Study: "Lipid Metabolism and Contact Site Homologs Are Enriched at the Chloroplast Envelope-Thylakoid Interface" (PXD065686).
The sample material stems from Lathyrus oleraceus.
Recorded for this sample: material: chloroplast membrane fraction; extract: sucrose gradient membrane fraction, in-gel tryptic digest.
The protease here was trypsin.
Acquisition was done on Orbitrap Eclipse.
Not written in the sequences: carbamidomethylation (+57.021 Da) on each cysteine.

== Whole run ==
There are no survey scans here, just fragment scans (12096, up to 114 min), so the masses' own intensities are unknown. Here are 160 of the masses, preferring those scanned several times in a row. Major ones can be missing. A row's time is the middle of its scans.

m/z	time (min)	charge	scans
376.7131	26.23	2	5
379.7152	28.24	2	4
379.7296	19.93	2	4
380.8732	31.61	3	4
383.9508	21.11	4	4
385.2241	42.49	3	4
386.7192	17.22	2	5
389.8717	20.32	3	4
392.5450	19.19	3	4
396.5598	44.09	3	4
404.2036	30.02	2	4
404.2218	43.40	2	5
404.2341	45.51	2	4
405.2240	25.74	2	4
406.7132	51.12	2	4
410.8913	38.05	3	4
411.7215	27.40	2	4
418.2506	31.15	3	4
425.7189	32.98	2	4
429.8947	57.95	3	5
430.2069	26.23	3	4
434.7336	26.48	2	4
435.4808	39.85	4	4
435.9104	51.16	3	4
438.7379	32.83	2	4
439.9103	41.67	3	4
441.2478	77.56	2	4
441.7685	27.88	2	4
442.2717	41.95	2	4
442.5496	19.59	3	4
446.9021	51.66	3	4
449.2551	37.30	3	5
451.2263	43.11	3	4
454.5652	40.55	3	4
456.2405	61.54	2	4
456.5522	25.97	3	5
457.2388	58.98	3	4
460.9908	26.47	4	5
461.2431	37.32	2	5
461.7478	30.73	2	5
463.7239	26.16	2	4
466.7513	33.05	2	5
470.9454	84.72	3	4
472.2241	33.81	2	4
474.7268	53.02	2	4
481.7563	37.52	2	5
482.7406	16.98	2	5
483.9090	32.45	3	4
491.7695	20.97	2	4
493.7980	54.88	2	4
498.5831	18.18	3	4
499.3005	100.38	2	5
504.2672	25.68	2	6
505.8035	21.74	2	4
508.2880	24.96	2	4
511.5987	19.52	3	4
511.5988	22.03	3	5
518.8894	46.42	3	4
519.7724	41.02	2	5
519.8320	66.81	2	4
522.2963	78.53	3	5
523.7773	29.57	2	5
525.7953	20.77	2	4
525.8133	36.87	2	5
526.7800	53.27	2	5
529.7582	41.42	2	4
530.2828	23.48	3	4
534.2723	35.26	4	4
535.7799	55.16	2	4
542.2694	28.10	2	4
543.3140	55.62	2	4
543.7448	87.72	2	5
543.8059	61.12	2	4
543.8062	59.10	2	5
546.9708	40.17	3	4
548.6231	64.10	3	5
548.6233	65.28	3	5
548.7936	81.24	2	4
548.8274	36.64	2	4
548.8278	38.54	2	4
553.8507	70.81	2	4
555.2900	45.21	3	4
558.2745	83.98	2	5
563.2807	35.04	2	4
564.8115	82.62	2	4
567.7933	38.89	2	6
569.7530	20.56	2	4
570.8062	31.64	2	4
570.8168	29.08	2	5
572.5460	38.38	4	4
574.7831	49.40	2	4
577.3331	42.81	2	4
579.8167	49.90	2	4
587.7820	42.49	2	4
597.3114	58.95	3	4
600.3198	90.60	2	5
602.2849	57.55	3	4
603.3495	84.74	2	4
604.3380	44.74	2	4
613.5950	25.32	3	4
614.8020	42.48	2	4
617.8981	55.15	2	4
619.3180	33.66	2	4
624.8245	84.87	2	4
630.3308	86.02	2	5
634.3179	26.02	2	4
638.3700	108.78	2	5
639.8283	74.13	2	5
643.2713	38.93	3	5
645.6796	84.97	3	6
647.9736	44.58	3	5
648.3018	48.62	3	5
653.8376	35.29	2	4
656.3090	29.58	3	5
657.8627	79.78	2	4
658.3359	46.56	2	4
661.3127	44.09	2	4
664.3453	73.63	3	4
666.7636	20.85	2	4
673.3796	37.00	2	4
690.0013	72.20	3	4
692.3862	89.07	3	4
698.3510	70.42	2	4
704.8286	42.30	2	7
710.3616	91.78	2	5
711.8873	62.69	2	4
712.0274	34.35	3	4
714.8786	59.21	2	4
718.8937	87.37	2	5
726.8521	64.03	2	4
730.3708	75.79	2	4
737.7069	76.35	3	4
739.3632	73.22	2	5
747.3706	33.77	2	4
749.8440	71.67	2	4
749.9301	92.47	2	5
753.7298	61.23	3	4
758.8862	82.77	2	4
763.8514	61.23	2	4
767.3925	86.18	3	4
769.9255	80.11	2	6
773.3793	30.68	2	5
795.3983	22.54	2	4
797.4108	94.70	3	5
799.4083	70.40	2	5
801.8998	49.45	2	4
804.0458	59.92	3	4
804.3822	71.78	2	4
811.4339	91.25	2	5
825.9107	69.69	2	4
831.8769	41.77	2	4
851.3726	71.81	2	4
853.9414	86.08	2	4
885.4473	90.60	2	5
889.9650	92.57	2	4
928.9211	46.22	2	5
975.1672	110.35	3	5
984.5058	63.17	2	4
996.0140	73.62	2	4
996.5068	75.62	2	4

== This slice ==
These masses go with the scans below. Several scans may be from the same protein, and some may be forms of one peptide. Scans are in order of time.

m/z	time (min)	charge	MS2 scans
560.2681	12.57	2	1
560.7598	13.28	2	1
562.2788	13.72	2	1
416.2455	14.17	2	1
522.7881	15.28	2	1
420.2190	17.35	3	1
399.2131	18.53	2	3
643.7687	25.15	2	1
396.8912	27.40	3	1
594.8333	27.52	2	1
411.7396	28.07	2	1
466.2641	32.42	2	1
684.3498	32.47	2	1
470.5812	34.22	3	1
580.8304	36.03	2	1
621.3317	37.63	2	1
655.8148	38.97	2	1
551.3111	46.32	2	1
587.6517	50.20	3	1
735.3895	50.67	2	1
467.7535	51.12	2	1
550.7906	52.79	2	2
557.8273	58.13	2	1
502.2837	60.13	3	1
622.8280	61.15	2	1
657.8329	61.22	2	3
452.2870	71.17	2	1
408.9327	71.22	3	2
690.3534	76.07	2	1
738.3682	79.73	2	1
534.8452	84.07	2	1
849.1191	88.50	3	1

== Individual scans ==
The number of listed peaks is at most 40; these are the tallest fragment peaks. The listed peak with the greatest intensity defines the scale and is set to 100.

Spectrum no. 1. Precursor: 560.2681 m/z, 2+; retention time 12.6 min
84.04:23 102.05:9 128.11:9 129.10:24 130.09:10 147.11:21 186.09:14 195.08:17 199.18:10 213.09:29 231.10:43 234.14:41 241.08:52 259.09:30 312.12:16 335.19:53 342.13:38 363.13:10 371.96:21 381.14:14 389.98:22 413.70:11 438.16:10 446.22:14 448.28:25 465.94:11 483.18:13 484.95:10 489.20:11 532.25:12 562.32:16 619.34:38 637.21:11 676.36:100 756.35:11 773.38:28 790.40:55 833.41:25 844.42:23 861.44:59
Call: EEANGGNLTSK
Estimated confidence: 0.99
Could also be: nothing close
Source protein: Uncharacterized protein (KIW84_053031, A0A9D5AG35)
Peaks accounted for:
E-H2O immonium	84.04
a1	102.05
y1-H2O	129.10
y1-NH3	130.09
y1	147.11
int(AN)	186.09
a2	231.10
y2	234.14
b2-H2O	241.08
b2	259.09
b3-H2O	312.12
y3	335.19
y4	448.28
b5-H2O	483.18
y5	562.32
y6	619.34
y7	676.36
y8-NH3	773.38
y8	790.40
y9-NH3	844.42
y9	861.44

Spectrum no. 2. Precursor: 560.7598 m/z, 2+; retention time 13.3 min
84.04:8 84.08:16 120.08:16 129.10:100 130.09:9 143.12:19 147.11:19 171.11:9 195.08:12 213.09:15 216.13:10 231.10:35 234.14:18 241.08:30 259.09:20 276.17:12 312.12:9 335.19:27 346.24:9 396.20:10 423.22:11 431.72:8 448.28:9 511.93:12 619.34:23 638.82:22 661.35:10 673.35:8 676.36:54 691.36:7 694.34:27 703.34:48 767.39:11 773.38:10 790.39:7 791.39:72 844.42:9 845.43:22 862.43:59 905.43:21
Compared with scan 1, this peptide measures about 0.98 Da heavier. Recurring here: that scan's b2, y1, y2, y3, y4, y6 and y7. Moved by the same mass: that scan's y8 to 791.39, y9 to 862.43.
Call: EEAN(deam)GGNLTSK
Estimated confidence: 0.99
Could also be: nothing close
Source protein: Uncharacterized protein (KIW84_053031, A0A9D5AG35)
Peaks accounted for:
E-H2O immonium	84.04
K-NH3 immonium	84.08
y1-H2O	129.10
y1-NH3	130.09
y1	147.11
y2-H2O	216.13
a2	231.10
y2	234.14
b2-H2O	241.08
b2	259.09
b3-H2O	312.12
y3	335.19
y8^2	396.20
y9^2	431.72
y4	448.28
y6	619.34
y7	676.36
y8-H2O	773.38
y8	791.39
y9-H2O	844.42
y9	862.43

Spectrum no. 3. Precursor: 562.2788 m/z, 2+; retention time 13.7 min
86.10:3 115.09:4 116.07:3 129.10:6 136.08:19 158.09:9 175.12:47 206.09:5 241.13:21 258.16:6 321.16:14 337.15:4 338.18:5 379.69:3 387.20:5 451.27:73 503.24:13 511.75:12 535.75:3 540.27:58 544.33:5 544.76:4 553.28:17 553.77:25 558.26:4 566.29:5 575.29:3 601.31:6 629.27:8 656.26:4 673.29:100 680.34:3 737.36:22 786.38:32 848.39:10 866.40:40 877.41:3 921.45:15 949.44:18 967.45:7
Call: TREGNDLYR
Estimated confidence: 0.99
Could also be: nothing close
Source protein: ATP synthase subunit beta (KIW84_065960, A0A9D4WEE2)
Peaks accounted for:
L/I immonium	86.10
Y immonium	136.08
y1-NH3	158.09
y1	175.12
b2-NH3	241.13
b2	258.16
y2-NH3	321.16
b6^2	337.15
y2	338.18
b3	387.20
y3	451.27
y8-NH3^2	503.24
y8^2	511.75
p-H2O^2	553.28
p-NH3^2	553.77
b5	558.26
y4	566.29
b6-NH3	656.26
b6	673.29
y5	680.34
y6	737.36
b7	786.38
y7-H2O	848.39
y7	866.40
a8	921.45
b8	949.44

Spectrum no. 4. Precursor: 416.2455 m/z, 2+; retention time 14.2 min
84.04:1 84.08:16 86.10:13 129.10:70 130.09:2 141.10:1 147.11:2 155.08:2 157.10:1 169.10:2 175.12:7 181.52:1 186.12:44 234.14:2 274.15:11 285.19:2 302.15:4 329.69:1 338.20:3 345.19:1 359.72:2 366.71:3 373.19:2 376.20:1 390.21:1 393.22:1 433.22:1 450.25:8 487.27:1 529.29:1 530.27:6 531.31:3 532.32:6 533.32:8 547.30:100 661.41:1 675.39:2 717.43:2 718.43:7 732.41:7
Call: VGKPGFAR
Estimated confidence: 0.99
Could also be: nothing close
Source protein: Smr domain-containing protein (KIW84_042401, A0A9D4XCW5)
Peaks accounted for:
K-NH3 immonium	84.08
a2	129.10
int(PG)	155.08
b2	157.10
y1	175.12
int(GK)	186.12
y5^2	274.15
b3	285.19
int(PGF)	302.15
y6-NH3^2	329.69
y6^2	338.20
y7^2	366.71
int(PGFA)	373.19
y3-NH3	376.20
y3	393.22
y4-NH3	433.22
y4	450.25
y5-NH3	530.27
y5	547.30
y6	675.39
y7	732.41

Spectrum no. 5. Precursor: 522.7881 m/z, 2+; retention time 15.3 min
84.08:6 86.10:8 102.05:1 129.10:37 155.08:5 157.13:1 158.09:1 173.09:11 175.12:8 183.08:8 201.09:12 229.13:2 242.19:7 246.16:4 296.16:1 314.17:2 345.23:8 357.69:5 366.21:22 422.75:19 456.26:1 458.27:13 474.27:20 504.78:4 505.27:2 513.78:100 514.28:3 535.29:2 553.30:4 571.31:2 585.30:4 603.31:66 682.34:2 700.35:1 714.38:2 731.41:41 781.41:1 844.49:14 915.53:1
Call: EALKEEVAR
Estimated confidence: 0.99
Could also be: nothing close
Source protein: Uncharacterized protein (KIW84_073092, A0A9D4ZWU9)
Peaks accounted for:
K-NH3 immonium	84.08
L/I immonium	86.10
a1	102.05
y1-NH3	158.09
a2	173.09
y1	175.12
b2-H2O	183.08
b2	201.09
y2-NH3	229.13
int(LK)	242.19
y2	246.16
b3-H2O	296.16
b3	314.17
y3	345.23
y6-NH3^2	357.69
y6^2	366.21
y7^2	422.75
y4-H2O	456.26
y8^2	458.27
y4	474.27
p-H2O^2	513.78
p-NH3^2	514.28
b5-H2O	553.30
b5	571.31
y5-H2O	585.30
y5	603.31
b6-H2O	682.34
b6	700.35
y6-NH3	714.38
y6	731.41
b7-H2O	781.41
y7	844.49
y8	915.53

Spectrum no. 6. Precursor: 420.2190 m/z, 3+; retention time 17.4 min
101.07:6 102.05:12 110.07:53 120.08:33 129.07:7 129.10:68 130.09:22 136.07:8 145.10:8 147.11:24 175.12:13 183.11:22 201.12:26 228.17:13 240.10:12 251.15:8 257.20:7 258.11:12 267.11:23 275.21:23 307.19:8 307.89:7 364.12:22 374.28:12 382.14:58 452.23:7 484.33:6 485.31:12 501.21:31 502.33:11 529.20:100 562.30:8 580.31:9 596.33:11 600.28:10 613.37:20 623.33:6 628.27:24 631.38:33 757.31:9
Call: HEDFVEQVKK
Estimated confidence: 0.99
Could also be: nothing close
Source protein: mitochondrial processing peptidase (KIW84_034697, A0A9D4Y4M4)
Peaks accounted for:
Q immonium	101.07
E immonium	102.05
H immonium	110.07
F immonium	120.08
y1-H2O	129.10
y1-NH3	130.09
y1	147.11
int(VK)	228.17
int(EQ-H2O)	240.10
y2-H2O	257.20
int(EQ)	258.11
b2	267.11
y2	275.21
y5-H2O^2	307.19
b3-H2O	364.12
y3	374.28
b3	382.14
y4-H2O	484.33
y4-NH3	485.31
a4	501.21
y4	502.33
b4	529.20
y5-H2O	613.37
b5	628.27
y5	631.38
b6	757.31

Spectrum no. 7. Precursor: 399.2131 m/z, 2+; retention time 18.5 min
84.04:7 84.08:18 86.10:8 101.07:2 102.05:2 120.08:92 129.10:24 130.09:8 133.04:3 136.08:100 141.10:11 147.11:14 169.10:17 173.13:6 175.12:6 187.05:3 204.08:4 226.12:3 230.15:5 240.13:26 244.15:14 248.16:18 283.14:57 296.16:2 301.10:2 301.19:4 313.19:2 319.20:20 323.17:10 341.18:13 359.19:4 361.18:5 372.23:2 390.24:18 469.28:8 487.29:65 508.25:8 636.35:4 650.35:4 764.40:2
Call: FYPAATK
Estimated confidence: 0.99
Could also be: nothing close
Source protein: Tetratricopeptide repeat domain-containing protein pyg7 (KIW84_065046, A0A9D5A6Y0)
Peaks accounted for:
K-NH3 immonium	84.08
F immonium	120.08
y1-H2O	129.10
y1-NH3	130.09
Y immonium	136.08
int(PA-CO)	141.10
y1	147.11
int(PA)	169.10
y2-H2O	230.15
int(PAA)	240.13
y5^2	244.15
y2	248.16
a2	283.14
y3-H2O	301.19
y3	319.20
int(PAAT)	341.18
y4-H2O	372.23
y4	390.24
y5-H2O	469.28
y5	487.29
y6	650.35

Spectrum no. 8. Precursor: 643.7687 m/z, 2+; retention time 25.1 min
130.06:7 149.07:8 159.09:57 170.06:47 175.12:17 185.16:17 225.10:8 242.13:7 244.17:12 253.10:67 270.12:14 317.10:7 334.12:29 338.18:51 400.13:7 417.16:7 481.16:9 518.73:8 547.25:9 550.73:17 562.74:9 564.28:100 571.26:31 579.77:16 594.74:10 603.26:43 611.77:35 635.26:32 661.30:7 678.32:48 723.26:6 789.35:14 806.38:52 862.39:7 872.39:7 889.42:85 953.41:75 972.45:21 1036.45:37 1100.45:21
Call: WM(ox)M(ox)QNPEYR
Estimated confidence: 0.99
Could also be: nothing close
Source protein: Protein TIC 40, chloroplastic (TIC40, Q8GT66)
Peaks accounted for:
W immonium	159.09
y1	175.12
b2-CH4SO	270.12
b2	334.12
y2	338.18
b3-CH4SO	417.16
b3	481.16
y8-CH4SO^2	518.73
y4-NH3	547.25
y8^2	550.73
y4	564.28
p-CH4SO^2	611.77
p-NH3^2	635.26
y5-NH3	661.30
y5	678.32
b5	723.26
y6-NH3	789.35
y6	806.38
y7-CH4SO	889.42
y7	953.41
y8-CH4SO	1036.45
y8	1100.45

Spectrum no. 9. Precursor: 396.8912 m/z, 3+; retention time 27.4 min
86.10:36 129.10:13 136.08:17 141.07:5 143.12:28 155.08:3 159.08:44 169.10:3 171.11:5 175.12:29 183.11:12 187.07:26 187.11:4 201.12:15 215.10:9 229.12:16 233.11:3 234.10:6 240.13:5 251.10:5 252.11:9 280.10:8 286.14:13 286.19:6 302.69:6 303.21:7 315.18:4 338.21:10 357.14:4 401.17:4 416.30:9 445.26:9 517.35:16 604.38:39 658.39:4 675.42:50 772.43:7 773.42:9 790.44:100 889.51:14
Call: IDAVDASTIKR
Estimated confidence: 0.99
Could also be: nothing close
Source protein: mitochondrial processing peptidase (KIW84_034697, A0A9D4Y4M4)
Peaks accounted for:
L/I immonium	86.10
int(AS-H2O)	141.07
int(AV-CO)	143.12
int(AS)	159.08
int(AV)	171.11
y1	175.12
int(DA)	187.07
int(VD-CO)	187.11
a2	201.12
int(VD)	215.10
b2	229.12
int(DAV)	286.14
y2-NH3	286.19
y5^2	302.69
y2	303.21
y6^2	338.21
int(DAVD)	401.17
y3	416.30
y8^2	445.26
y4	517.35
y5	604.38
y6-NH3	658.39
y6	675.42
y7-H2O	772.43
y7-NH3	773.42
y7	790.44
y8	889.51

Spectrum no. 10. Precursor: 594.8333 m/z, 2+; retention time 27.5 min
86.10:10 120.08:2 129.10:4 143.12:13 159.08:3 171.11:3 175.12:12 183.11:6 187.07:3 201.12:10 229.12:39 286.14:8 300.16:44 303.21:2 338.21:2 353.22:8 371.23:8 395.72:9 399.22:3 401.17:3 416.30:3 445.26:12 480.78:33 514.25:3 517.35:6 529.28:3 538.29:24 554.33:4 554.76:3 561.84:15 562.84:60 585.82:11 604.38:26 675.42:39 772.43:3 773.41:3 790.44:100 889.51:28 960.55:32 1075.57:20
The same neutral mass as scan 9, in a different charge state and at about the same time. Recurring here: that scan's y3, y4, y5, y6, y6^2, y7, y8 and y8^2.
Call: IDAVDASTIKR
Estimated confidence: 0.99
Could also be: nothing close
Source protein: mitochondrial processing peptidase (KIW84_034697, A0A9D4Y4M4)
Peaks accounted for:
L/I immonium	86.10
int(AV-CO)	143.12
int(AS)	159.08
int(AV)	171.11
y1	175.12
int(DA)	187.07
a2	201.12
b2	229.12
int(DAV)	286.14
b3	300.16
y2	303.21
y6^2	338.21
a4	371.23
y7^2	395.72
b4	399.22
int(DAVD)	401.17
y3	416.30
y8^2	445.26
y9^2	480.78
b5	514.25
y4	517.35
y10-H2O^2	529.28
y10^2	538.29
p-H2O^2	585.82
y5	604.38
y6	675.42
y7-H2O	772.43
y7-NH3	773.41
y7	790.44
y8	889.51
y9	960.55
y10	1075.57

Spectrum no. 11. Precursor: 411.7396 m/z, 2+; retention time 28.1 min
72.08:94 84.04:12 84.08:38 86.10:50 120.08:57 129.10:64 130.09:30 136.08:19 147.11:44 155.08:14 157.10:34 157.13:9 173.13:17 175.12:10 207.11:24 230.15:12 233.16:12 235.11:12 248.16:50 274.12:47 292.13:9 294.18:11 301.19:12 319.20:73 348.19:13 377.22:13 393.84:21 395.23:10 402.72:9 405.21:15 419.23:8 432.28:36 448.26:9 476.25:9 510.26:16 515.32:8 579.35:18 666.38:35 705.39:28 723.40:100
Call: VGSFIATK
Estimated confidence: 0.99
Could also be: nothing close
Source protein: Smr domain-containing protein (KIW84_042401, A0A9D4XCW5)
Peaks accounted for:
V immonium	72.08
K-NH3 immonium	84.08
L/I immonium	86.10
F immonium	120.08
a2	129.10
y1-NH3	130.09
y1	147.11
b2	157.10
int(SF-CO)	207.11
y2-H2O	230.15
int(SF)	235.11
y2	248.16
int(GSF-H2O)	274.12
int(GSF)	292.13
y3-H2O	301.19
y3	319.20
int(SFI)	348.19
int(GSFI)	405.21
y4	432.28
y5	579.35
y6	666.38
y7-H2O	705.39
y7	723.40

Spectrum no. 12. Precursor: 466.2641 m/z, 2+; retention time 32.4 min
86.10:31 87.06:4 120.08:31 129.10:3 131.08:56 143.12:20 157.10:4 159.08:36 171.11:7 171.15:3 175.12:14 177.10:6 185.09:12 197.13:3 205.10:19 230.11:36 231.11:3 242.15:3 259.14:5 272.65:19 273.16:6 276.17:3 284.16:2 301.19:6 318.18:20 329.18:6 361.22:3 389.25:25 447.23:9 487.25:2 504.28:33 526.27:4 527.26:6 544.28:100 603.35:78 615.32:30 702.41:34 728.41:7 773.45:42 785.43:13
Call: SAAVVDITR
Estimated confidence: 0.99
Could also be: nothing close
Source protein: Voltage-dependent anion-selective channel protein 2 (KIW84_025012, A0A9D4YH14)
Peaks accounted for:
L/I immonium	86.10
a2	131.08
int(AV-CO)	143.12
b2	159.08
int(AV)	171.11
y1	175.12
b3	230.11
int(AAV)	242.15
y2-NH3	259.14
y2	276.17
a4	301.19
b4	329.18
y3	389.25
y4-NH3	487.25
y4	504.28
y5	603.35
y6	702.41
y7	773.45
Apparently also in the isolation window: FGLAPSANR (2+, m/z 466.75): b2 205.10, b3 318.18, y4 447.23, y5 544.28, y6 615.32, y7 728.41, y8 785.43

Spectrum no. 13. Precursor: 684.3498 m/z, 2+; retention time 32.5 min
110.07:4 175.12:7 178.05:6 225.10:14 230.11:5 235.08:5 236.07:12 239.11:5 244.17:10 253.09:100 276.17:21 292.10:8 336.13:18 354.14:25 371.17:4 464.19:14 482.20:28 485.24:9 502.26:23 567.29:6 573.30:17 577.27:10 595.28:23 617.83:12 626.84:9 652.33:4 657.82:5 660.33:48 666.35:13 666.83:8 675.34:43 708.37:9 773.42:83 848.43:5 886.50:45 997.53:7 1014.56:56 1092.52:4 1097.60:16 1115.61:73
Call: DHTQILSAPETR
Estimated confidence: 0.99
Could also be: nothing close
Source protein: mitochondrial processing peptidase (KIW84_034697, A0A9D4Y4M4)
Peaks accounted for:
H immonium	110.07
y1	175.12
a2	225.10
int(TQ)	230.11
b2-H2O	235.08
int(HT)	239.11
b2	253.09
y2	276.17
b3-H2O	336.13
b3	354.14
b4-H2O	464.19
b4	482.20
y4-NH3	485.24
y4	502.26
a5	567.29
y5	573.30
b5-H2O	577.27
b5	595.28
y11-H2O^2	617.83
y11^2	626.84
y6	660.33
p-H2O^2	675.34
b6	708.37
y7	773.42
b8-H2O	848.43
y8	886.50
y9-NH3	997.53
y9	1014.56
y10-H2O	1097.60
y10	1115.61

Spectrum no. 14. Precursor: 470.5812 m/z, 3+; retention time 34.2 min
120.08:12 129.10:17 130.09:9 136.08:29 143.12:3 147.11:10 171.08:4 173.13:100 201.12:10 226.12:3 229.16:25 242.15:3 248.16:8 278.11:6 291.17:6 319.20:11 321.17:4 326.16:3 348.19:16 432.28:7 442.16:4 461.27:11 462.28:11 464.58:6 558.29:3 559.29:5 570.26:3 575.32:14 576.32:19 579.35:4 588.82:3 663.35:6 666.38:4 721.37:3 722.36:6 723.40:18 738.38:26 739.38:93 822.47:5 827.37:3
Relative to scan 11, the neutral mass is about 587.26 Da heavier. The peaks in common include that scan's y1, y2, y3, y4, y5, y6 and y7.
Call: QSEDKVGSFIATK
Estimated confidence: 0.99
Could also be: nothing close
Source protein: Smr domain-containing protein (KIW84_042401, A0A9D4XCW5)
Peaks accounted for:
F immonium	120.08
y1-H2O	129.10
y1-NH3	130.09
y1	147.11
y2	248.16
y3	319.20
y4	432.28
b4-H2O	442.16
p-H2O^3	464.58
b5-H2O	570.26
y5	579.35
y11-H2O^2	588.82
y6	666.38
y7	723.40
y8	822.47

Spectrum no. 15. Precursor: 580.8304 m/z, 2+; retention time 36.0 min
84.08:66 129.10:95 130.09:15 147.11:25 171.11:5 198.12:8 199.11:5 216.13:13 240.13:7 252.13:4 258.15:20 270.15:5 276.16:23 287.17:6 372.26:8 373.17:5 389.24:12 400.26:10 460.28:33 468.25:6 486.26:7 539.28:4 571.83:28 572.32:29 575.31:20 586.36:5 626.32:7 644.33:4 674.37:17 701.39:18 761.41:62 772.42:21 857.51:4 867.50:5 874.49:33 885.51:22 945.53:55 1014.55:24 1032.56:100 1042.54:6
Call: KSALSVDALEK
Estimated confidence: 0.99
Could also be: nothing close
Source protein: Protein TIC 40, chloroplastic (TIC40, Q8GT66)
Peaks accounted for:
K-NH3 immonium	84.08
y1-H2O	129.10
y1-NH3	130.09
y1	147.11
b2-H2O	198.12
b2-NH3	199.11
b2	216.13
y2-H2O	258.15
b3-NH3	270.15
y2	276.16
b3	287.17
a4	372.26
int(SVDA)	373.17
y3	389.24
b4	400.26
y4	460.28
p-H2O^2	571.83
p-NH3^2	572.32
y5	575.31
b6	586.36
y6	674.37
b7	701.39
y7	761.41
b8	772.42
a9	857.51
b9-H2O	867.50
y8	874.49
b9	885.51
y9	945.53
b10	1014.55
y10	1032.56

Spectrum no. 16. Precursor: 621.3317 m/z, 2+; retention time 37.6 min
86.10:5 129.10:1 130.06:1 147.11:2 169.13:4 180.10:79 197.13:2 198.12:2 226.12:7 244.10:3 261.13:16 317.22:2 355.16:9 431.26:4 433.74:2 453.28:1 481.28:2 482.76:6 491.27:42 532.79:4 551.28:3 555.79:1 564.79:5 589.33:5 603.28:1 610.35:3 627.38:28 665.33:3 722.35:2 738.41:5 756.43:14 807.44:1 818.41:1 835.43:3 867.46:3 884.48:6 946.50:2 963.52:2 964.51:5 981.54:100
Call: IM(ox)PQEPVNGLK
Estimated confidence: 0.99
Could also be: nothing close
Source protein: Beta-glucosidase-like sfr2 (KIW84_040807, A0A9D4X830)
Peaks accounted for:
L/I immonium	86.10
y1-H2O	129.10
y1	147.11
b2-CH4SO	197.13
int(PQ-CO)	198.12
int(PQ)	226.12
b2	261.13
y3	317.22
int(PQE)	355.16
y4	431.26
y8-H2O^2	433.74
int(PVNGL)	481.28
y9-NH3^2	482.76
y9^2	491.27
y10-CH4SO^2	532.79
b5-CH4SO	551.28
y10-H2O^2	555.79
y10^2	564.79
p-CH4SO^2	589.33
y6-NH3	610.35
y6	627.38
int(PQEPVN)	665.33
y7-H2O	738.41
y7	756.43
y8-NH3	867.46
y8	884.48
y9-H2O	963.52
y9-NH3	964.51
y9	981.54

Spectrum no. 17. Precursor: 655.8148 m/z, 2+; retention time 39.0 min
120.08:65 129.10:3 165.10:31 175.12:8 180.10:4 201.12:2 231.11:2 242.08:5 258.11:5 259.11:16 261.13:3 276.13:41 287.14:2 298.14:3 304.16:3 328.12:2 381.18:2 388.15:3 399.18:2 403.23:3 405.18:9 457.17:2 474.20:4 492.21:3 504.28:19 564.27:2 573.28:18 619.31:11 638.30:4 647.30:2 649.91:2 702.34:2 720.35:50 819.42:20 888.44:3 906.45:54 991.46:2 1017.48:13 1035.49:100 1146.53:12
Call: FQESVTDTVER
Estimated confidence: 0.99
Could also be: nothing close
Source protein: argininosuccinate lyase (KIW84_051596, A0A9D5AG87)
Peaks accounted for:
F immonium	120.08
y1	175.12
int(VT)	201.12
int(QE)	258.11
b2-NH3	259.11
b2	276.13
y2-NH3	287.14
y2	304.16
b3-NH3	388.15
y3	403.23
b3	405.18
b4-H2O	474.20
b4	492.21
y4	504.28
y5	619.31
p-NH3^2	647.30
y6-H2O	702.34
y6	720.35
y7	819.42
y8-H2O	888.44
y8	906.45
y9-H2O	1017.48
y9	1035.49
y10-NH3	1146.53

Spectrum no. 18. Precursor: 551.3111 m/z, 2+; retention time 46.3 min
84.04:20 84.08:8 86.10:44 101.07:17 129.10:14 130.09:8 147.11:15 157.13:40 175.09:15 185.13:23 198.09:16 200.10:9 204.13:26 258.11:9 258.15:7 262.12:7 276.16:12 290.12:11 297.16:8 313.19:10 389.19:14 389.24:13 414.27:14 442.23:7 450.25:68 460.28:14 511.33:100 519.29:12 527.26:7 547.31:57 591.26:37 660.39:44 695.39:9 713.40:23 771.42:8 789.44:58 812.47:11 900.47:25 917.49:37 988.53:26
Call: LAQEISALEK
Estimated confidence: 0.99
Could also be: nothing close
Source protein: TPM domain-containing protein (KIW84_061990, A0A9D5A330)
Peaks accounted for:
E-H2O immonium	84.04
K-NH3 immonium	84.08
L/I immonium	86.10
Q immonium	101.07
y1-H2O	129.10
y1-NH3	130.09
y1	147.11
a2	157.13
b2	185.13
int(AQ)	200.10
int(QE)	258.11
y2-H2O	258.15
y2	276.16
b3	313.19
y3	389.24
b4	442.23
y8-H2O^2	450.25
y4	460.28
y5	547.31
y6	660.39
y7-H2O	771.42
y7	789.44
y8-NH3	900.47
y8	917.49
y9	988.53

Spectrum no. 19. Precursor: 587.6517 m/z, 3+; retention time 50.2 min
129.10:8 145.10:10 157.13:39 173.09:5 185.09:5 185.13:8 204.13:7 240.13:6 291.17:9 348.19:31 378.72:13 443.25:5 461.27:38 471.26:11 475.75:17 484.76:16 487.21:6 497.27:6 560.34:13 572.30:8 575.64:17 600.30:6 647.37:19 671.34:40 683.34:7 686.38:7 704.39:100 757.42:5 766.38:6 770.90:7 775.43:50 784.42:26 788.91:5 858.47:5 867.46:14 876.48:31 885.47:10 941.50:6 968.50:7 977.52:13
Call: AIEKNDLTTAGSVLGSGK
Estimated confidence: 0.99
Could also be: nothing close
Source protein: Maintenance of Photosystem II under High light 2 C-terminal domain-containing protein (KIW84_041312, A0A9D4X9L1)
Peaks accounted for:
y1-H2O	129.10
int(TA-CO)	145.10
a2	157.13
int(TA)	173.09
b2	185.13
y2	204.13
y3	291.17
y4	348.19
y5	461.27
int(KNDL)	471.26
b9-H2O^2	484.76
int(EKND)	487.21
y6	560.34
y7	647.37
b6	671.34
y8-H2O	686.38
y8	704.39
y9-H2O	757.42
b16-NH3^2	770.90
y9	775.43
b7	784.42
y16^2	788.91
y10-H2O	858.47
b8-H2O	867.46
y10	876.48
b8	885.47
b9-H2O	968.50
y11	977.52

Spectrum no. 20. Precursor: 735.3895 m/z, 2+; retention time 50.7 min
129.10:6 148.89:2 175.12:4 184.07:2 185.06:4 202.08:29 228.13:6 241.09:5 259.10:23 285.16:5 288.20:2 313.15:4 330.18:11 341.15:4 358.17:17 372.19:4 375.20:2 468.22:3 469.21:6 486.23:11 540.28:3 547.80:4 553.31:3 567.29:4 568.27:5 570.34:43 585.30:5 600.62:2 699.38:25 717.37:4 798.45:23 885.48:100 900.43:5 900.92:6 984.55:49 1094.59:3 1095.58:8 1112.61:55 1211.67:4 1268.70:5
Call: NSGVQVSVEPANIR
Estimated confidence: 0.99
Could also be: nothing close
Source protein: Uncharacterized protein (KIW84_066526, A0A9D5ABA5)
Peaks accounted for:
y1	175.12
b2-H2O	184.07
b2-NH3	185.06
b2	202.08
int(VQ)	228.13
b3-H2O	241.09
b3	259.10
int(GVQ)	285.16
y2	288.20
a4	330.18
b4-NH3	341.15
b4	358.17
int(SGVQ)	372.19
b5-H2O	468.22
b5-NH3	469.21
b5	486.23
y10-H2O^2	547.80
y5-NH3	553.31
b6-H2O	567.29
b6-NH3	568.27
y5	570.34
b6	585.30
y6	699.38
y7	798.45
y8	885.48
y9	984.55
y10-H2O	1094.59
y10-NH3	1095.58
y10	1112.61
y11	1211.67
y12	1268.70

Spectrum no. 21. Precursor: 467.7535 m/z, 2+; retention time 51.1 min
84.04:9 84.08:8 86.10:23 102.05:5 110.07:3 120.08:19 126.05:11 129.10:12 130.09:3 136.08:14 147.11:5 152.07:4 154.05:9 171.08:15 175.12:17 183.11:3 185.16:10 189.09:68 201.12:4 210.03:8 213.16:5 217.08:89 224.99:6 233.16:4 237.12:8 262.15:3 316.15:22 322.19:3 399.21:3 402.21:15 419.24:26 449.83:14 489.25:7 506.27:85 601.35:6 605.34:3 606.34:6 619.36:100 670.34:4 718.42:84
Call: SEVLSPFR
Estimated confidence: 0.99
Could also be: nothing close
Source protein: Protein LOW PSII ACCUMULATION 1, chloroplastic (KIW84_061779, A0A9D4W6R8)
Peaks accounted for:
E-H2O immonium	84.04
L/I immonium	86.10
E immonium	102.05
F immonium	120.08
y1	175.12
int(LS-H2O)	183.11
int(VL-CO)	185.16
a2	189.09
int(LS)	201.12
int(VL)	213.16
b2	217.08
b3	316.15
y2	322.19
y3-NH3	402.21
y3	419.24
y4-NH3	489.25
y4	506.27
y5-H2O	601.35
y5	619.36
y6	718.42

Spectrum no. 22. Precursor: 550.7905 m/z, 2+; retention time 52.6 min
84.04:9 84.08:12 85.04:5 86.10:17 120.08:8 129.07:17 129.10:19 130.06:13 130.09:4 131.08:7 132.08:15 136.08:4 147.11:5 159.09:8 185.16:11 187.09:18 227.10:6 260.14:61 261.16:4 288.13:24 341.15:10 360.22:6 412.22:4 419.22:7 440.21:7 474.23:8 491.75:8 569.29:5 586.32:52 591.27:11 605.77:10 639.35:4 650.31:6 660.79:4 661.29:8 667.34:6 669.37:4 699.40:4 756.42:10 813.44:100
Call: TWGGLPENVK
Estimated confidence: 0.99
Could also be: nothing close
Source protein: Fructose-bisphosphate aldolase 2, chloroplastic (Q01517)
Peaks accounted for:
E-H2O immonium	84.04
K-NH3 immonium	84.08
L/I immonium	86.10
y1-H2O	129.10
y1-NH3	130.09
y1	147.11
W immonium	159.09
int(PE)	227.10
a2	260.14
b2	288.13
int(PEN)	341.15
y3	360.22
int(PENV)	440.21
y9-NH3^2	491.75
y5-NH3	569.29
y5	586.32
y6	699.40
y7	756.42
y8	813.44

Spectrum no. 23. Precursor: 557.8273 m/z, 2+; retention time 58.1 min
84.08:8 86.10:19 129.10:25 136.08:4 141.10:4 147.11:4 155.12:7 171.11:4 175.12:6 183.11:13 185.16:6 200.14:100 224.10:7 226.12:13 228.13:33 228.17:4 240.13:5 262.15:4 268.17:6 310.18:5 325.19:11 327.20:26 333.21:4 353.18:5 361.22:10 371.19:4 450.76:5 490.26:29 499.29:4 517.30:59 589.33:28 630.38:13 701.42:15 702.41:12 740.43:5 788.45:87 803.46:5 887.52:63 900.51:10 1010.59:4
Call: NLVSALPSSVK
Estimated confidence: 0.99
Could also be: nothing close
Source protein: NAD(P)-binding domain-containing protein (KIW84_022209, A0A9D4YBX7)
Peaks accounted for:
K-NH3 immonium	84.08
L/I immonium	86.10
y1-H2O	129.10
y1	147.11
a2	200.14
b2	228.13
y2-H2O	228.17
b3-NH3	310.18
b3	327.20
y3	333.21
int(PSSV)	371.19
y5-H2O	499.29
y5	517.30
y6	630.38
y7	701.42
y8	788.45
y9	887.52

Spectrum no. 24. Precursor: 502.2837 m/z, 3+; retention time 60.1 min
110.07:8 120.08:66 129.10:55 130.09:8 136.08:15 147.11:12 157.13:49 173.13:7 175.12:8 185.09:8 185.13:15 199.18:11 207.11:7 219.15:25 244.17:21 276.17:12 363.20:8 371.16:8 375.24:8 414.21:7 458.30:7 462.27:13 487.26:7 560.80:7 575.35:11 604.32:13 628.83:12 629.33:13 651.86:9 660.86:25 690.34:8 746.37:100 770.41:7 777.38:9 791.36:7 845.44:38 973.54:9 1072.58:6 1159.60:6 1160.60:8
Call: AILSFKVPEQTSGK
Estimated confidence: 0.99
Could also be: nothing close
Source protein: Outer plastidial membrane protein porin (POR1, P42054)
Peaks accounted for:
F immonium	120.08
y1-H2O	129.10
y1-NH3	130.09
y1	147.11
a2	157.13
b2	185.13
int(FK)	276.17
int(SFK)	363.20
int(FKV)	375.24
y8-H2O^2	414.21
int(SFKV)	462.27
y10^2	560.80
y11^2	604.32
y12-H2O^2	651.86
y12^2	660.86
y7	746.37
y8	845.44
y9	973.54

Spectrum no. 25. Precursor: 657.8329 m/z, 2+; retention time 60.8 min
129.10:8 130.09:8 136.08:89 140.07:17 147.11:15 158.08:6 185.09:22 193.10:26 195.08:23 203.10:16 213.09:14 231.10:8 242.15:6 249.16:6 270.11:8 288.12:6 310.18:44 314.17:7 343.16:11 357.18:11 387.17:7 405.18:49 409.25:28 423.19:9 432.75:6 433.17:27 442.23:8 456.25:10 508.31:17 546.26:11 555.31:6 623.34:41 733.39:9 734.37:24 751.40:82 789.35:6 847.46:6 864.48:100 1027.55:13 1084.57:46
Call: ETGYLQDVVYK
Estimated confidence: 0.99
Could also be: nothing close
Source protein: Maintenance of Photosystem II under High light 2 C-terminal domain-containing protein (KIW84_041312, A0A9D4X9L1)
Peaks accounted for:
y1-H2O	129.10
y1-NH3	130.09
Y immonium	136.08
y1	147.11
a2	203.10
b2-H2O	213.09
b2	231.10
int(LQ)	242.15
b3-H2O	270.11
b3	288.12
y2	310.18
int(DVV)	314.17
int(QDV)	343.16
int(LQD)	357.18
y3	409.25
y7^2	432.75
b4-H2O	433.17
int(QDVV)	442.23
int(LQDV)	456.25
y4	508.31
b5-H2O	546.26
y5	623.34
y6-H2O	733.39
y6-NH3	734.37
y6	751.40
b7-H2O	789.35
y7-NH3	847.46
y7	864.48
y8	1027.55
y9	1084.57

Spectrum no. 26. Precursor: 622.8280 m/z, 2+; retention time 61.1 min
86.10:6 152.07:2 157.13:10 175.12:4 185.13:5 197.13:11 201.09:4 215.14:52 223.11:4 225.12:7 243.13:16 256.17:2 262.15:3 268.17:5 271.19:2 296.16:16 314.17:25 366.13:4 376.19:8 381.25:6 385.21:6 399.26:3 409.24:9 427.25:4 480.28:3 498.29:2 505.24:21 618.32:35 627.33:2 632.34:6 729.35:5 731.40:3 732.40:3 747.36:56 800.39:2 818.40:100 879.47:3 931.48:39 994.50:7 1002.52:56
Call: EIALAEIENSR
Estimated confidence: 0.99
Could also be: nothing close
Source protein: Plastid division protein PDV2 (KIW84_075564, A0A9D4VVP6)
Peaks accounted for:
L/I immonium	86.10
int(IA-CO)	157.13
y1	175.12
int(IA)	185.13
int(AE)	201.09
a2	215.14
b2-H2O	225.12
b2	243.13
int(ALA)	256.17
y2	262.15
b3-H2O	296.16
b3	314.17
y3	376.19
int(ALAE)	385.21
a4	399.26
b4-H2O	409.24
b4	427.25
b5-H2O	480.28
b5	498.29
y4	505.24
y5	618.32
b6	627.33
y6-H2O	729.35
y6	747.36
y7-H2O	800.39
y7	818.40
y8	931.48
y9	1002.52

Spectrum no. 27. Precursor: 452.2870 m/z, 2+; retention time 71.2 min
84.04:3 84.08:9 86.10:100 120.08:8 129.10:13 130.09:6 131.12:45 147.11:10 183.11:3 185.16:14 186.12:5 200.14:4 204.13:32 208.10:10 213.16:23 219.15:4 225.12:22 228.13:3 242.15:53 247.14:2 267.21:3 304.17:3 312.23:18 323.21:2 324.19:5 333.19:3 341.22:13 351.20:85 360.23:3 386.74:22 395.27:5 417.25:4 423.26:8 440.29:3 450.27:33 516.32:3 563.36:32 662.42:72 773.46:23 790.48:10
Call: LQVLVFGK
Estimated confidence: 0.99
Could also be: nothing close
Source protein: ADP/ATP translocase (KIW84_055775, A0A9D5AIV8)
Peaks accounted for:
Q-NH3 immonium	84.04
K-NH3 immonium	84.08
L/I immonium	86.10
F immonium	120.08
y1-H2O	129.10
y1-NH3	130.09
y1	147.11
int(VL-CO)	185.16
y2-H2O	186.12
int(QV-CO)	200.14
y2	204.13
int(VL)	213.16
int(VF-CO)	219.15
b2-NH3	225.12
int(QV)	228.13
b2	242.15
int(VF)	247.14
int(VFG)	304.17
int(VLV)	312.23
b3-H2O	323.21
b3-NH3	324.19
y3-H2O	333.19
b3	341.22
y3	351.20
int(LVF)	360.23
int(LVFG)	417.25
int(QVLV)	440.29
y4	450.27
y5	563.36
y6	662.42
y7-NH3	773.46
y7	790.48

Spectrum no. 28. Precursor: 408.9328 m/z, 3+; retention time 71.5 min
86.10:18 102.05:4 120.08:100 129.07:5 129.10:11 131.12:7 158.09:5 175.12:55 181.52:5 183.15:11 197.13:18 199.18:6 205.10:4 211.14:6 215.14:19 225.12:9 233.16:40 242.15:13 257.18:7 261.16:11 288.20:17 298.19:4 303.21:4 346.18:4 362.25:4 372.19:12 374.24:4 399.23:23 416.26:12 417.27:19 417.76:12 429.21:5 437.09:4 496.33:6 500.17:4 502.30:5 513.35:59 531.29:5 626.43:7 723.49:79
Call: FIIQPLPLKR
Estimated confidence: 0.99
Could also be: nothing close
Source protein: Beta-glucosidase-like sfr2 (KIW84_040807, A0A9D4X830)
Peaks accounted for:
L/I immonium	86.10
F immonium	120.08
y1-NH3	158.09
y1	175.12
int(PL-CO)	183.15
int(PL)	211.14
a2	233.16
int(IQ)	242.15
y4^2	257.18
b2	261.16
y2	303.21
y6^2	362.25
b3	374.24
y7-NH3^2	417.76
y4-NH3	496.33
b4	502.30
y4	513.35
y5	626.43
y6	723.49

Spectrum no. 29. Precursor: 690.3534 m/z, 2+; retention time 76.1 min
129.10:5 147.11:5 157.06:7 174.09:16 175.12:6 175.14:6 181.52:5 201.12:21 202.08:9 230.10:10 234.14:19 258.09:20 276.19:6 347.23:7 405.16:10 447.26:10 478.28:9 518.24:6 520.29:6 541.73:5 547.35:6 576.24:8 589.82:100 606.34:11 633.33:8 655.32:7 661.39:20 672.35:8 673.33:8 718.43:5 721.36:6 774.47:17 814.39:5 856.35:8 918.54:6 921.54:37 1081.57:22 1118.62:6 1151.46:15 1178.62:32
Call: NSPCFINSLISK
Estimated confidence: 0.99
Could also be: nothing close
Source protein: Uncharacterized protein (KIW84_020886, A0A9D5B382)
Peaks accounted for:
y1-H2O	129.10
y1	147.11
a2	174.09
int(SL)	201.12
b2	202.08
int(PC-CO)	230.10
y2	234.14
int(PC)	258.09
y3	347.23
int(PCF)	405.16
int(PCFI)	518.24
y5	547.35
y10^2	589.82
y11^2	633.33
y6	661.39
y7	774.47
y8	921.54
y9	1081.57
y10	1178.62

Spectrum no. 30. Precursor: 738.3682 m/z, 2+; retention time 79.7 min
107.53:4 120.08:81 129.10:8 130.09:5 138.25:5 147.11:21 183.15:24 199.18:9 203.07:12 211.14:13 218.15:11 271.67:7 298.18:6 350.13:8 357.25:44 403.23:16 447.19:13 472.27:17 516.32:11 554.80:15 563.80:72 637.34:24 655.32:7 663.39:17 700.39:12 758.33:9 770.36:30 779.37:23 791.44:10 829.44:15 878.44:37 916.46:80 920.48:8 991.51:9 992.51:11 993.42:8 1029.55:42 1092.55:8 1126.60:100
Call: SDFPLSEEVDPIK
Estimated confidence: 0.99
Could also be: nothing close
Source protein: Uncharacterized protein (KIW84_031725, A0A9D4XRE4)
Peaks accounted for:
F immonium	120.08
y1-H2O	129.10
y1-NH3	130.09
y1	147.11
int(PL-CO)	183.15
b2	203.07
int(PL)	211.14
int(PLS)	298.18
b3	350.13
y3	357.25
b4	447.19
y4	472.27
y10-H2O^2	554.80
y10^2	563.80
y11^2	637.34
y6	700.39
y7	829.44
y8	916.46
y9	1029.55
y10	1126.60

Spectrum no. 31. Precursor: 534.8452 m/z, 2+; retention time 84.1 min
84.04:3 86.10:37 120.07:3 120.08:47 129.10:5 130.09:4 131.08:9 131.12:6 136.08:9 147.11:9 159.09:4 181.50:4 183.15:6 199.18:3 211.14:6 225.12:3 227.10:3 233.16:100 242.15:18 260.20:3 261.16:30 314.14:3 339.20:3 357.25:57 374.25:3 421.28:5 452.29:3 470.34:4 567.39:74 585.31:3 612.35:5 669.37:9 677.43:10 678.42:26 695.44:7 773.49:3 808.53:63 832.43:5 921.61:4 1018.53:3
Against scan 28, this peptide measures about 156.10 Da lighter. The peaks in common include that scan's b2 and b3. Shifted by that mass: that scan's y2 to 147.11 (y1 here), y4 to 357.25 (y3 here), y5 to 470.34 (y4 here), y6 to 567.39 (y5 here).
Call: FIIQPLPLK
Estimated confidence: 0.99
Could also be: nothing close
Source protein: Beta-glucosidase-like sfr2 (KIW84_040807, A0A9D4X830)
Peaks accounted for:
Q-NH3 immonium	84.04
L/I immonium	86.10
F immonium	120.08
y1-H2O	129.10
y1-NH3	130.09
y1	147.11
int(PL-CO)	183.15
int(PL)	211.14
a2	233.16
int(IQ)	242.15
y2	260.20
b2	261.16
int(IQP)	339.20
y3	357.25
b3	374.25
int(PLPL)	421.28
int(IIQP)	452.29
y4	470.34
y5	567.39
y6-NH3	678.42
y6	695.44
y7	808.53
y8	921.61

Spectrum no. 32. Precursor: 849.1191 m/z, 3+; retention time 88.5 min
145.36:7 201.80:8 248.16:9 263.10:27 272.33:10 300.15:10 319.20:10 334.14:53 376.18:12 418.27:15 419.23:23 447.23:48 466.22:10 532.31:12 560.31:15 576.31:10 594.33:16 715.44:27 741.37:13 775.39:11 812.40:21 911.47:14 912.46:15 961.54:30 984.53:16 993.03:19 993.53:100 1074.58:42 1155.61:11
Call: no confident match
Part of the spectrum fits: FDAILPPGTGAIM(ox)AVGSSQPTVVATK (3+, m/z 848.78): y2 248.16, b2 263.10, y3 319.20, b3 334.14, y4 418.27, b4 447.23, b5 560.31, y7 715.44, y11 1074.58

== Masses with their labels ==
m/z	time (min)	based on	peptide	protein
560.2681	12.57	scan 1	EEANGGNLTSK	Uncharacterized protein (A0A9D5AG35)
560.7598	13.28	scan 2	EEAN(deam)GGNLTSK	Uncharacterized protein (A0A9D5AG35)
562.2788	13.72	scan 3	TREGNDLYR	ATP synthase subunit beta (A0A9D4WEE2)
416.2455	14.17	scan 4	VGKPGFAR	Smr domain-containing protein (A0A9D4XCW5)
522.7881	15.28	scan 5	EALKEEVAR	Uncharacterized protein (A0A9D4ZWU9)
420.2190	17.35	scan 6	HEDFVEQVKK	mitochondrial processing peptidase (A0A9D4Y4M4)
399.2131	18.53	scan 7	FYPAATK	Tetratricopeptide repeat domain-containing protein pyg7 (A0A9D5A6Y0)
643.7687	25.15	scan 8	WM(ox)M(ox)QNPEYR	TIC40
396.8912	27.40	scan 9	IDAVDASTIKR	mitochondrial processing peptidase (A0A9D4Y4M4)
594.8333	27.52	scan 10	IDAVDASTIKR	mitochondrial processing peptidase (A0A9D4Y4M4)
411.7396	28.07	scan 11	VGSFIATK	Smr domain-containing protein (A0A9D4XCW5)
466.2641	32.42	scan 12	SAAVVDITR	Voltage-dependent anion-selective channel protein 2 (A0A9D4YH14)
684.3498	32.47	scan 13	DHTQILSAPETR	mitochondrial processing peptidase (A0A9D4Y4M4)
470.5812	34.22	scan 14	QSEDKVGSFIATK	Smr domain-containing protein (A0A9D4XCW5)
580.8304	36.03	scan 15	KSALSVDALEK	TIC40
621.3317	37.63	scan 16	IM(ox)PQEPVNGLK	Beta-glucosidase-like sfr2 (A0A9D4X830)
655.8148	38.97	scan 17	FQESVTDTVER	argininosuccinate lyase (A0A9D5AG87)
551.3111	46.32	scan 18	LAQEISALEK	TPM domain-containing protein (A0A9D5A330)
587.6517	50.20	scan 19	AIEKNDLTTAGSVLGSGK	Maintenance of Photosystem II under High light 2 C-terminal domain-containing protein (A0A9D4X9L1)
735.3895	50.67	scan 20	NSGVQVSVEPANIR	Uncharacterized protein (A0A9D5ABA5)
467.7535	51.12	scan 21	SEVLSPFR	Protein LOW PSII ACCUMULATION 1, chloroplastic (A0A9D4W6R8)
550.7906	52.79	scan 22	TWGGLPENVK	Fructose-bisphosphate aldolase 2, chloroplastic (Q01517)
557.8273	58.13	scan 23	NLVSALPSSVK	NAD(P)-binding domain-containing protein (A0A9D4YBX7)
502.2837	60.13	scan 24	AILSFKVPEQTSGK	POR1
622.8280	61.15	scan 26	EIALAEIENSR	Plastid division protein PDV2 (A0A9D4VVP6)
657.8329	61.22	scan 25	ETGYLQDVVYK	Maintenance of Photosystem II under High light 2 C-terminal domain-containing protein (A0A9D4X9L1)
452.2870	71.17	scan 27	LQVLVFGK	ADP/ATP translocase (A0A9D5AIV8)
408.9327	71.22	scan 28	FIIQPLPLKR	Beta-glucosidase-like sfr2 (A0A9D4X830)
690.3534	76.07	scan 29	NSPCFINSLISK	Uncharacterized protein (A0A9D5B382)
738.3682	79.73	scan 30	SDFPLSEEVDPIK	Uncharacterized protein (A0A9D4XRE4)
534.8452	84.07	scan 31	FIIQPLPLK	Beta-glucosidase-like sfr2 (A0A9D4X830)
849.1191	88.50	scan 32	no label	-

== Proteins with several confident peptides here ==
- Scans 4, 11 and 14: 3 peptides of Smr domain-containing protein (KIW84_042401, A0A9D4XCW5). These scans cover residues 341-348 and 683-695 of its 713 residues.
- Scans 6, 9, 10 and 13: 3 peptides of mitochondrial processing peptidase (KIW84_034697, A0A9D4Y4M4). These scans cover residues 88-99, 290-299 and 485-495 of its 532 residues.
- Scans 8 and 15: 2 peptides of Protein TIC 40, chloroplastic (TIC40, Q8GT66). These scans cover residues 283-293 and 320-328 of its 436 residues.
- Scans 16, 28 and 31: 3 peptides of Beta-glucosidase-like sfr2 (KIW84_040807, A0A9D4X830). These scans cover residues 202-212 and 607-616 of its 630 residues.
- Scans 19 and 25: 2 peptides of Maintenance of Photosystem II under High light 2 C-terminal domain-containing protein (KIW84_041312, A0A9D4X9L1). These scans cover residues 106-116 and 123-140 of its 215 residues.